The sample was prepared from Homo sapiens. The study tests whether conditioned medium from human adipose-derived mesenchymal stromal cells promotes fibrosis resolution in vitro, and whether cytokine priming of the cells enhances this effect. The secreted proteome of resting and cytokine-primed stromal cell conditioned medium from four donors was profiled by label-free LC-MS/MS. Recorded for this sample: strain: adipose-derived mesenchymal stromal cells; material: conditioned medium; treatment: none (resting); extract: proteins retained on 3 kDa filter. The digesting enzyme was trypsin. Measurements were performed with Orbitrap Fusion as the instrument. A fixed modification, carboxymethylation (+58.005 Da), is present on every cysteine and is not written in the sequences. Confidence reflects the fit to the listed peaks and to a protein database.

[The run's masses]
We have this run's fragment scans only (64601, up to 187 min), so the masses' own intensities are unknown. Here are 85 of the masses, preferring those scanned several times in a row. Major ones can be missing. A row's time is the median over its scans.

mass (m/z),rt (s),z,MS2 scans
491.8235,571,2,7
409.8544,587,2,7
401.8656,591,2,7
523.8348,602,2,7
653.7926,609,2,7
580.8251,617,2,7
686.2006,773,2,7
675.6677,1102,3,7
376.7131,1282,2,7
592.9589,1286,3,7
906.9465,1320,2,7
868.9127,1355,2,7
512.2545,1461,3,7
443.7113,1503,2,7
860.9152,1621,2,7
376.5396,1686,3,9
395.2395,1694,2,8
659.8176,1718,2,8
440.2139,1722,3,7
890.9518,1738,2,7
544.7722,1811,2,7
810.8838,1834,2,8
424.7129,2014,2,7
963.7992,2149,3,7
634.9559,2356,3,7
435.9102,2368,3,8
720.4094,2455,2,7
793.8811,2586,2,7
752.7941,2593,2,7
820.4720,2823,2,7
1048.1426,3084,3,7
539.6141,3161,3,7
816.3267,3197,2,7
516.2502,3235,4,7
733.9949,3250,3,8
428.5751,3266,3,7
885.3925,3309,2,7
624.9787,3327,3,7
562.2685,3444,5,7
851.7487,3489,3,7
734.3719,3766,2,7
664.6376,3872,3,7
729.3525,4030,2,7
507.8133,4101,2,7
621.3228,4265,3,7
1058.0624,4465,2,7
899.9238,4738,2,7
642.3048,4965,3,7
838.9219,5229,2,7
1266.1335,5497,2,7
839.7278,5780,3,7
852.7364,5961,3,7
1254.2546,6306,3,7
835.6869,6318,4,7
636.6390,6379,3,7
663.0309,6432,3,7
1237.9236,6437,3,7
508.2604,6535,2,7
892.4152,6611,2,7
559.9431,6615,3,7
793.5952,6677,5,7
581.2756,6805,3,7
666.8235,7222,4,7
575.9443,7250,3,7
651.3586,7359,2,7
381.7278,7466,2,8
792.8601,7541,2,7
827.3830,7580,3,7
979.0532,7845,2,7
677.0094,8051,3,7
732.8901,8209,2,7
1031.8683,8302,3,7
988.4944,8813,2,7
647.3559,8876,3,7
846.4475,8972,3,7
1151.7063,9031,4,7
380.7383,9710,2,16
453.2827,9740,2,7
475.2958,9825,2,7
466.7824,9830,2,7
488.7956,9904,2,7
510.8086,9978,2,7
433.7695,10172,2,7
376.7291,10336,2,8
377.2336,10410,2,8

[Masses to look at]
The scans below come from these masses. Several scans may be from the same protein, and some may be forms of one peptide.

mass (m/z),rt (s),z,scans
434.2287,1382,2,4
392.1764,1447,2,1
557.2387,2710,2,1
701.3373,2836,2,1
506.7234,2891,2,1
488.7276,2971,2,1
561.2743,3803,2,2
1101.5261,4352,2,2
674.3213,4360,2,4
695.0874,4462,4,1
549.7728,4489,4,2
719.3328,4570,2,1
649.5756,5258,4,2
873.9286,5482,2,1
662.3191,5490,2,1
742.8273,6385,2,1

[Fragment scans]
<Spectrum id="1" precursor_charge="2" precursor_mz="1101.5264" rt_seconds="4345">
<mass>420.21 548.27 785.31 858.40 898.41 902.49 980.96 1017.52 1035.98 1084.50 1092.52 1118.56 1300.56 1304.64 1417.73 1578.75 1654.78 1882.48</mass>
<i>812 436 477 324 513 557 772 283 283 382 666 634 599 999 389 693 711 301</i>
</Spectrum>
Peptide call: LQSGTHCLWTDQLLQGSEK
Probability correct: 0.99
Alternative assignments: none close
From: Metalloproteinase inhibitor 1 (TIMP1, P01033)
Fragment assignments:
y4	420.21
y5	548.27
b7	785.31
y14 2+	858.40
b8	898.41
y8	902.49
y17 2+	980.96
y9	1017.52
y18-H2O 2+	1035.98
b9	1084.50
p-H2O 2+	1092.52
y10	1118.56
b11	1300.56
y11	1304.64
y12	1417.73
y13	1578.75
b14	1654.78

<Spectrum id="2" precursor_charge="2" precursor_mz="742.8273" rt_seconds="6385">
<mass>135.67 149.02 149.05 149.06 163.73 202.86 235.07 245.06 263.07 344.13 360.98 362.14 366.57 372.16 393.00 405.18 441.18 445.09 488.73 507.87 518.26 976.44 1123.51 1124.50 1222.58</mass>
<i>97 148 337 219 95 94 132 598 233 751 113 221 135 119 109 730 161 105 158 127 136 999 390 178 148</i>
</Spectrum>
Peptide call: CTVFPCLSIPCK
Probability correct: 0.90
Alternative assignments: none close
From: Metalloproteinase inhibitor 1 (TIMP1, P01033)
Fragment assignments:
a2	235.07
b2-H2O	245.06
b2	263.07
b3-H2O	344.13
b3	362.14
int(PCL)	372.16
y3	405.18
y8 2+	488.73
y4	518.26
y8	976.44
y9	1123.51
y10	1222.58

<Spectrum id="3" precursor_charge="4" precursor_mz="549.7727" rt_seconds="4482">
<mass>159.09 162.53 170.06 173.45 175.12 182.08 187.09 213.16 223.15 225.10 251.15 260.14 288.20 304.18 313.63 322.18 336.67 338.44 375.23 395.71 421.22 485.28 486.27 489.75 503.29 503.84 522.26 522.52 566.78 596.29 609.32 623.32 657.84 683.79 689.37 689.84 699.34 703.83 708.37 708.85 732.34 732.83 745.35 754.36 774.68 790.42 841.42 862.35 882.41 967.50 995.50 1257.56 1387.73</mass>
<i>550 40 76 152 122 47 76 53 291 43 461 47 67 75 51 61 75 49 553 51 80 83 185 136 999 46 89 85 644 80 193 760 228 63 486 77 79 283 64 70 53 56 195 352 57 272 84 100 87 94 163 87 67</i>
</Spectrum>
Peptide call: HLACLPREPGLCTWQSLR
Probability correct: 0.99
Alternative assignments: none close
From: Metalloproteinase inhibitor 1 (TIMP1, P01033)
Fragment assignments:
imm W	159.09
y1	175.12
a2	223.15
b2	251.15
y2	288.20
b3-H2O	304.18
b3	322.18
y5-NH3 2+	336.67
y3	375.23
y6 2+	395.71
y4-H2O	485.28
y4-NH3	486.27
b8 2+	489.75
y4	503.29
b10 2+	566.78
b5	596.29
b11 2+	623.32
y5	689.37
b12 2+	703.83
b13-H2O 2+	745.35
b13 2+	754.36
y6	790.42

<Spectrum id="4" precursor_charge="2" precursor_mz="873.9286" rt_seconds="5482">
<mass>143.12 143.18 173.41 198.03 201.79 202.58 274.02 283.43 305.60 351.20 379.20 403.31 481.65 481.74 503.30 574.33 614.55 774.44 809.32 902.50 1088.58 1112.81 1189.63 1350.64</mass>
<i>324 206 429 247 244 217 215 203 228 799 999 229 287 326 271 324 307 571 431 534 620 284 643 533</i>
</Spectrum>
Peptide call: EPGLCTWQSLRSQIA
Probability correct: 0.90
Alternative assignments: none close
From: Metalloproteinase inhibitor 1 (TIMP1, P01033)
Fragment assignments:
b4-H2O	379.20
y5	574.33
y7	774.44
y8	902.50
y9	1088.58
y10	1189.63
y11	1350.64

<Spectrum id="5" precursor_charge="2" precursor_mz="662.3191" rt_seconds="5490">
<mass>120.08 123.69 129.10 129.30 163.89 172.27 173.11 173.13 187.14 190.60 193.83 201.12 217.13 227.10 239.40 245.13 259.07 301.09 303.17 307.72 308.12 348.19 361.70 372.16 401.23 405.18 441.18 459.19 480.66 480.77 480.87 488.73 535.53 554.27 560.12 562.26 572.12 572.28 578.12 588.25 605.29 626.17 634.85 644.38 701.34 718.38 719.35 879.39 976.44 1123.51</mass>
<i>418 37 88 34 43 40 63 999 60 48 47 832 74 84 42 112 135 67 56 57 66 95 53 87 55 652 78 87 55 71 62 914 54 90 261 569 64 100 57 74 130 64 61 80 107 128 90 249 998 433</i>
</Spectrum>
Compared with scan 2, this peptide measures about 161.02 Da lighter. The peaks in common include scan 2's y3, y8, y8 2+ and y9. Moved by the same mass: that scan's b3 to 201.12 (b2 here).
Peptide call: TVFPCLSIPCK
Probability correct: 0.99
Alternative assignments: none close
From: Metalloproteinase inhibitor 1 (TIMP1, P01033)
Fragment assignments:
imm F	120.08
y1-H2O	129.10
a2	173.13
b2	201.12
int(FP-CO)	217.13
int(FP)	245.13
int(PC)	259.07
y2	308.12
b3	348.19
int(PCL)	372.16
y3	405.18
int(PCLS)	459.19
y8 2+	488.73
y9 2+	562.26
b5-H2O	588.25
y5	605.29
b6-H2O	701.34
y6	718.38
b6	719.35
y7	879.39
y8	976.44
y9	1123.51

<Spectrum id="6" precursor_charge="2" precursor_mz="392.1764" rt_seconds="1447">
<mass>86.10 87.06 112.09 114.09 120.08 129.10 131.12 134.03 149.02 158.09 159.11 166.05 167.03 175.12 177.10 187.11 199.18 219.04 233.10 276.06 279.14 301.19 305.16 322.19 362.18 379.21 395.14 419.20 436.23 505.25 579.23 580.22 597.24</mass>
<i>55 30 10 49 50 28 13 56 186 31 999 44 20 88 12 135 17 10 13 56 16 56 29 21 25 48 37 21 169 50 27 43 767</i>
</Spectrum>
Peptide call: SVCGGFR
Probability correct: 0.99
Alternative assignments: none close
From: Keratin, type II cuticular Hb3 (KRT83, P78385) (or a close relative), a common contaminant
Fragment assignments:
imm R-NH3	112.09
imm F	120.08
y1-NH3	158.09
a2	159.11
y1	175.12
b2	187.11
int(CG)	219.04
int(CGG)	276.06
y2-NH3	305.16
y2	322.19
y3-NH3	362.18
y3	379.21
y4-NH3	419.20
y4	436.23
y5-NH3	580.22
y5	597.24

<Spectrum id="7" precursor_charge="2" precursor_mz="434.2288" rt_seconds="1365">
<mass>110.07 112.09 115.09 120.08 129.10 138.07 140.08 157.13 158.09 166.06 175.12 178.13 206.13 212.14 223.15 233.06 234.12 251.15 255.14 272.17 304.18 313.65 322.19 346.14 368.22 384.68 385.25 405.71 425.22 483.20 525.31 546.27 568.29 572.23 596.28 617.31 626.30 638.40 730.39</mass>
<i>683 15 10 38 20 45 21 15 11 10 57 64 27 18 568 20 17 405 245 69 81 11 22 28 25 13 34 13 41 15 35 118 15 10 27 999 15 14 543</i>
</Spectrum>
Relative to scan 3, this peptide measures about 1328.62 Da lighter. Shared peaks include scan 3's b2, b3, b5 and y1.
Peptide call: HLACLPR
Probability correct: 0.99
Alternative assignments: none close
From: Metalloproteinase inhibitor 1 (TIMP1, P01033)
Fragment assignments:
imm H	110.07
imm R-NH3	112.09
y1-NH3	158.09
y1	175.12
a2	223.15
int(AC)	233.06
b2	251.15
y2-NH3	255.14
y2	272.17
b3-H2O	304.18
b3	322.19
int(LAC)	346.14
y3-NH3	368.22
y3	385.25
p-H2O 2+	425.22
b4	483.20
y4	546.27
a5	568.29
b5	596.28
y5	617.31
y6	730.39

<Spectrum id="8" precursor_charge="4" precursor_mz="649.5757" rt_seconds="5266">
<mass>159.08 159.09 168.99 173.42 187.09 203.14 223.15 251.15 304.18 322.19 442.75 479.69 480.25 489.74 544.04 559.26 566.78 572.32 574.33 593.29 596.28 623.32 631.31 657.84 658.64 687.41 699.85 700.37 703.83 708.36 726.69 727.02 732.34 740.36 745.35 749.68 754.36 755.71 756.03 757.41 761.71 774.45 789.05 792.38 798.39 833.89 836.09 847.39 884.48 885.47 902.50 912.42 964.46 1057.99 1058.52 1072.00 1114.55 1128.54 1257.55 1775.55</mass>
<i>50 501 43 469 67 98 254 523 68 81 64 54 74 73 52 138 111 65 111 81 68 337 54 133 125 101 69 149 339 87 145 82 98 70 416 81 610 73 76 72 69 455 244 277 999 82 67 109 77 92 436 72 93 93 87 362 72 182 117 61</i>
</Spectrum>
Against scan 3, this peptide measures about 399.21 Da heavier. Recurring here: scan 3's b2, b3, b8 2+, b10 2+, b11 2+, b12 2+ and b13 2+. Moved by the same mass: that scan's y1 to 574.33 (y5 here), y2 to 687.41 (y6 here), y3 to 774.45 (y7 here), y4 to 902.50 (y8 here).
Peptide call: HLACLPREPGLCTWQSLRSQIA
Probability correct: 0.99
Alternative assignments: none close
From: Metalloproteinase inhibitor 1 (TIMP1, P01033)
Fragment assignments:
imm W	159.09
y2	203.14
a2	223.15
b2	251.15
b3-H2O	304.18
b3	322.19
y8-H2O 2+	442.75
b8 2+	489.74
b10 2+	566.78
y5	574.33
b11 2+	623.32
y6	687.41
b12 2+	703.83
b18 3+	726.69
b13-H2O 2+	745.35
b13 2+	754.36
y7	774.45
b20 3+	798.39
b21 3+	836.09
b14 2+	847.39
y8	902.50
b10-H2O	1114.55
y19-H2O 2+	1128.54

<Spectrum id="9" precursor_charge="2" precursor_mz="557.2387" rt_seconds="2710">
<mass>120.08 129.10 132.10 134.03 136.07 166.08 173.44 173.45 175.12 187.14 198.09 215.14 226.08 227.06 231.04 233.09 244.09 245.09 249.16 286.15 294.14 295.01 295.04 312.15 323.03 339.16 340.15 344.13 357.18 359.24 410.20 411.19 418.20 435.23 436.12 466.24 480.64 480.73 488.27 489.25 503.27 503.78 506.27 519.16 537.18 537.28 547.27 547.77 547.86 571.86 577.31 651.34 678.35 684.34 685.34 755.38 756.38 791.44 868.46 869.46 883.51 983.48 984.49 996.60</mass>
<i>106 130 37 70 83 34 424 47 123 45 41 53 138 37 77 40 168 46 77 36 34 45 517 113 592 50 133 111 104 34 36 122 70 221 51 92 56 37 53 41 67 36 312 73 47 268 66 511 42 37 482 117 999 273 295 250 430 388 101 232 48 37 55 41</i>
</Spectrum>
Peptide call: CCITAAPYR
Probability correct: 0.99
Alternative assignments: none close
From: Keratin, type II cuticular Hb3 (KRT83, P78385) (or a close relative), a common contaminant
Fragment assignments:
a1	134.03
imm Y	136.07
y1	175.12
int(IT-CO)	187.14
int(IT)	215.14
a2	295.04
b2	323.03
y3-NH3	418.20
y3	435.23
b3	436.12
y4-NH3	489.25
y4	506.27
b4-H2O	519.16
y5	577.31
y6	678.35
y7	791.44
Further peaks fit a co-eluting peptide: QDIAFAYQR [z=2] - b2 244.09, b3 357.18, y3 466.24, y4 537.28, y5 684.34, y6 755.38, y7 868.46

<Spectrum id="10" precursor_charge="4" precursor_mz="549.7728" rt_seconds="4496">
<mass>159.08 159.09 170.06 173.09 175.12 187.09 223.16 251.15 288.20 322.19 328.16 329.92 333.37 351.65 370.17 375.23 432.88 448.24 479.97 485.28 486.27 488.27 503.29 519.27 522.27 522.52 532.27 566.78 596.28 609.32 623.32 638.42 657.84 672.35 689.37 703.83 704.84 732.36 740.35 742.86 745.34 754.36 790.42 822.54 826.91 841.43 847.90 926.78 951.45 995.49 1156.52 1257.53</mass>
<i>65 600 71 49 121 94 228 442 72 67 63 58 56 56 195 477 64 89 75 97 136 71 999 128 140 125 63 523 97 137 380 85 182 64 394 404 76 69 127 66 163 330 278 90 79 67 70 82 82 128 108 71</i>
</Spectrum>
Same precursor as scan 3 and at about the same time. The peaks in common include that scan's b12 2+, b13 2+, y1, y2, y3, y4, y5 and y6.
Peptide call: HLACLPREPGLCTWQSLR
Probability correct: 0.99
Alternative assignments: none close
From: Metalloproteinase inhibitor 1 (TIMP1, P01033)
Fragment assignments:
imm W	159.09
y1	175.12
a2	223.16
b2	251.15
y2	288.20
b3	322.19
y3	375.23
y4-H2O	485.28
y4-NH3	486.27
y4	503.29
b10 2+	566.78
b5	596.28
b11 2+	623.32
y5-NH3	672.35
y5	689.37
b12 2+	703.83
b13-H2O 2+	745.34
b13 2+	754.36
y6	790.42
y7	951.45

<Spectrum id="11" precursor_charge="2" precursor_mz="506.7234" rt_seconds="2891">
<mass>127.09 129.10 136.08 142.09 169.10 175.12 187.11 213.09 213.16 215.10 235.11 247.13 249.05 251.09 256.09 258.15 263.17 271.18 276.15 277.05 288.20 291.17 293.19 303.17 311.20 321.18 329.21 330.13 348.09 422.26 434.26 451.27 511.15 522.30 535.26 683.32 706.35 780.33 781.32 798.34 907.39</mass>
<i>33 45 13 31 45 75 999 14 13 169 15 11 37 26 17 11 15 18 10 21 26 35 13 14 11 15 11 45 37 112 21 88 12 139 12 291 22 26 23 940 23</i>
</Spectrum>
Peptide call: DVDCAYLR
Probability correct: 0.99
Alternative assignments: none close
From: Keratin, type II cuticular Hb3 (KRT83, P78385) (or a close relative), a common contaminant
Fragment assignments:
imm Y	136.08
y1	175.12
a2	187.11
b2	215.10
int(AY)	235.11
int(DC-CO)	249.05
y2-NH3	271.18
int(DC)	277.05
y2	288.20
b3	330.13
int(DCA)	348.09
y3	451.27
int(DCAY)	511.15
y4	522.30
y5	683.32
y6-H2O	780.33
y6-NH3	781.32
y6	798.34

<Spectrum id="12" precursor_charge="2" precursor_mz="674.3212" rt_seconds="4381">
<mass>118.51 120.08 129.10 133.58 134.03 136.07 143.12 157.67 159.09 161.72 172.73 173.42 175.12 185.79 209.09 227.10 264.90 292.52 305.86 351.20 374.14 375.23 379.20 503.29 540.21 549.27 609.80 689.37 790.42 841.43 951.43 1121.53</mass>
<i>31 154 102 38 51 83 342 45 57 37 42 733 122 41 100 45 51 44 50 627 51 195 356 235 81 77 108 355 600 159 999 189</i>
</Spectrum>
Relative to scan 4, this peptide measures about 399.21 Da lighter. Moved by the same mass: that scan's y5 to 175.12 (y1 here), y7 to 375.23 (y3 here), y8 to 503.29 (y4 here), y9 to 689.37 (y5 here), y10 to 790.42 (y6 here).
Peptide call: EPGLCTWQSLR
Probability correct: 0.99
Alternative assignments: none close
From: Metalloproteinase inhibitor 1 (TIMP1, P01033)
Fragment assignments:
imm W	159.09
y1	175.12
b2-H2O	209.09
b2	227.10
y3	375.23
b4-H2O	379.20
y4	503.29
b5-H2O	540.21
y10 2+	609.80
y5	689.37
y6	790.42
y7	951.43
y9	1121.53

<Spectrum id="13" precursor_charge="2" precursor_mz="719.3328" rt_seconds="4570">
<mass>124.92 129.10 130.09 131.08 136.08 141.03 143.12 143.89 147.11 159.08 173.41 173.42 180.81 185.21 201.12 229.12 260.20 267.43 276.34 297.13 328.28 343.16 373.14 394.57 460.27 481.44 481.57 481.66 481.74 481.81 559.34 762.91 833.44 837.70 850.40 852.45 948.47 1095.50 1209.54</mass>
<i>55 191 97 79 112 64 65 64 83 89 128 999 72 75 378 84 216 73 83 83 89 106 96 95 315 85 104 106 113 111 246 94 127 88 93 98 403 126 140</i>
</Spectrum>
Peptide call: DLNM(ox)DCIVAEIK
Probability correct: 0.99
Alternative assignments: none close
From: Keratin, type II cuticular Hb3 (KRT83, P78385) (or a close relative), a common contaminant
Fragment assignments:
y1-H2O	129.10
y1-NH3	130.09
y1	147.11
a2	201.12
b2	229.12
y2	260.20
b3	343.16
y4	460.27
y5	559.34
y7	833.44
y8	948.47
y9	1095.50
y10	1209.54

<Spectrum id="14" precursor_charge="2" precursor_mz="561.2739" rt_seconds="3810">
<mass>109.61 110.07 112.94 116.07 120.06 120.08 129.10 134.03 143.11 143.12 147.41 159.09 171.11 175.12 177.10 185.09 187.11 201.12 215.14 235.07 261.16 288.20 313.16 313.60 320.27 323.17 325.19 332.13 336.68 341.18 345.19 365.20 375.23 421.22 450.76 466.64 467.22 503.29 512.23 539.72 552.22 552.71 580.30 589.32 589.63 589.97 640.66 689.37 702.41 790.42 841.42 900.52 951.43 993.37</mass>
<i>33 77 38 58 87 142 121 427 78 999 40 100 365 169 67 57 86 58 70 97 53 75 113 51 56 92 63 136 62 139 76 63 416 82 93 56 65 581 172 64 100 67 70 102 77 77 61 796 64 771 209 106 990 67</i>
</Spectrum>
Relative to scan 12, the neutral mass is about 226.09 Da lighter. The peaks in common include scan 12's y1, y3, y4, y5, y6 and y7.
Peptide call: GLCTWQSLR
Probability correct: 0.99
Alternative assignments: none close
From: Metalloproteinase inhibitor 1 (TIMP1, P01033)
Fragment assignments:
a2	143.12
imm W	159.09
b2	171.11
y1	175.12
int(SL)	201.12
y2	288.20
b3	332.13
y5-NH3 2+	336.68
y5 2+	345.19
y3	375.23
y7-H2O 2+	467.22
y4	503.29
y5	689.37
y6	790.42
y7	951.43

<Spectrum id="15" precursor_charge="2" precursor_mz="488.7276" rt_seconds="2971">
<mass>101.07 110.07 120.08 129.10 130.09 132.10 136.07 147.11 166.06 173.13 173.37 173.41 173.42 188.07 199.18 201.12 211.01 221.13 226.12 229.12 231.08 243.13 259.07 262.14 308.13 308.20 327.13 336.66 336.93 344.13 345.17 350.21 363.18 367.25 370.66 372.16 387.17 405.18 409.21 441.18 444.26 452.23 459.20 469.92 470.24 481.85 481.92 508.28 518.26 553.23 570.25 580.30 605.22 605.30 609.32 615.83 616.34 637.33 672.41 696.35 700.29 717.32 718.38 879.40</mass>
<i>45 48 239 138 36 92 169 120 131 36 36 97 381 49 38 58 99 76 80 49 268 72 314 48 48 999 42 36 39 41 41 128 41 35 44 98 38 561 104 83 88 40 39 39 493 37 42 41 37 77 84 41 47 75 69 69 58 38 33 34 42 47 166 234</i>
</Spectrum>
Against scan 5, this peptide measures about 347.18 Da lighter. The peaks in common include scan 5's y2, y3, y5, y6 and y7. Shifted by that mass: that scan's b6 to 372.16 (b3 here).
Peptide call: PCLSIPCK
Probability correct: 0.99
Alternative assignments: none close
From: Metalloproteinase inhibitor 1 (TIMP1, P01033)
Fragment assignments:
y1-H2O	129.10
y1-NH3	130.09
y1	147.11
a2	231.08
b2	259.07
y2	308.13
b3	372.16
y3-H2O	387.17
y3	405.18
b4-H2O	441.18
b4	459.20
y4	518.26
y5	605.30
y6	718.38
y7	879.40

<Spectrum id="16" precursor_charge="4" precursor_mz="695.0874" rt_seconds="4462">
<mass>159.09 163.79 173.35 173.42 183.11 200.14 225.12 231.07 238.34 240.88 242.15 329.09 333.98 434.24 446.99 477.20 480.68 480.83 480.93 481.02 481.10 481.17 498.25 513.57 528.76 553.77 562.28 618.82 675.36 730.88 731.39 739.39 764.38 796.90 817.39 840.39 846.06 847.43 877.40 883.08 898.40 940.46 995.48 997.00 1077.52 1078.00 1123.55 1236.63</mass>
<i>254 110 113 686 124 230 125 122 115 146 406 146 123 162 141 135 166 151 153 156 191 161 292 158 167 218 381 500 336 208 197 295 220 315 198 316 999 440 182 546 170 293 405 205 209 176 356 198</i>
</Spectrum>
Relative to scan 1, this peptide measures about 575.28 Da heavier. The peaks in common include scan 1's b8. Shifted by that mass: that scan's y4 to 995.48 (y9 here), y5 to 1123.55 (y10 here).
Peptide call: LQSGTHCLWTDQLLQGSEKGFQSR
Probability correct: 0.99
Alternative assignments: none close
From: Metalloproteinase inhibitor 1 (TIMP1, P01033)
Fragment assignments:
imm W	159.09
b2-NH3	225.12
b2	242.15
y9 2+	498.25
y10-NH3 2+	553.77
y10 2+	562.28
y11 2+	618.82
y12 2+	675.36
y13-NH3 2+	730.88
y13 2+	739.39
y19 3+	764.38
y14 2+	796.90
y22 3+	846.06
y15 2+	847.43
b8	898.40
y16 2+	940.46
y9	995.48
y17 2+	997.00
y18 2+	1077.52
y10	1123.55
y11	1236.63

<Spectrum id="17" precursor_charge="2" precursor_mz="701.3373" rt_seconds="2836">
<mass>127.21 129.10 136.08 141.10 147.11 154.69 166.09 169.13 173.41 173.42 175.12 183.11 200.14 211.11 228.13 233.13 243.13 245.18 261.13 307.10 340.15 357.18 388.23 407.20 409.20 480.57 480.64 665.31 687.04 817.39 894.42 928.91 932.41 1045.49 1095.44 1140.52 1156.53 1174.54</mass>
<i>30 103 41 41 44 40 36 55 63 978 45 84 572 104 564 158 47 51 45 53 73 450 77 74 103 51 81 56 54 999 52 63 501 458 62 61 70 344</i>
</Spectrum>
Peptide call: NLEIDPNAQCVK
Probability correct: 0.99
Alternative assignments: none close
From: Keratin, type II cuticular Hb3 (KRT83, P78385) (or a close relative), a common contaminant
Fragment assignments:
y1-H2O	129.10
y1	147.11
a2	200.14
b2-NH3	211.11
b2	228.13
int(LE)	243.13
b3-NH3	340.15
b3	357.18
y3	407.20
y7 2+	409.20
b6-NH3	665.31
y7	817.39
y8	932.41
y9	1045.49
y10-H2O	1156.53
y10	1174.54

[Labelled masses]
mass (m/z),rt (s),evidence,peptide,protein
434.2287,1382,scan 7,HLACLPR,TIMP1
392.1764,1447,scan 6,SVCGGFR,"KRT83 (or a close relative), a contaminant"
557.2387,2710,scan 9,CCITAAPYR,"KRT83 (or a close relative), a contaminant"
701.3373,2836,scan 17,NLEIDPNAQCVK,"KRT83 (or a close relative), a contaminant"
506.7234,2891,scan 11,DVDCAYLR,"KRT83 (or a close relative), a contaminant"
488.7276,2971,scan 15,PCLSIPCK,TIMP1
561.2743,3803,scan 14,GLCTWQSLR,TIMP1
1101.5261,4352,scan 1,LQSGTHCLWTDQLLQGSEK,TIMP1
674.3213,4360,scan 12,EPGLCTWQSLR,TIMP1
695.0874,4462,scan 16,LQSGTHCLWTDQLLQGSEKGFQSR,TIMP1
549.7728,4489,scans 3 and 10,HLACLPREPGLCTWQSLR,TIMP1
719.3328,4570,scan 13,DLNM(ox)DCIVAEIK,"KRT83 (or a close relative), a contaminant"
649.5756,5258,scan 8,HLACLPREPGLCTWQSLRSQIA,TIMP1
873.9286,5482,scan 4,EPGLCTWQSLRSQIA,TIMP1
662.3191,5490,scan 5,TVFPCLSIPCK,TIMP1
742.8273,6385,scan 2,CTVFPCLSIPCK,TIMP1

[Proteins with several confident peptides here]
- Scans 1, 2, 3, 4, 5, 7, 8, 10, 12, 14, 15 and 16: 11 peptides of Metalloproteinase inhibitor 1 (TIMP1, P01033). These scans cover residues 150-207 of its 207 residues.
- Scans 6, 9, 11, 13 and 17: 5 peptides of Keratin, type II cuticular Hb3 (KRT83, P78385), a common contaminant. These scans cover residues 30-38, 54-60, 97-108, 219-226 and 273-284 of its 493 residues. 4 of the peptides could also come from a close relative.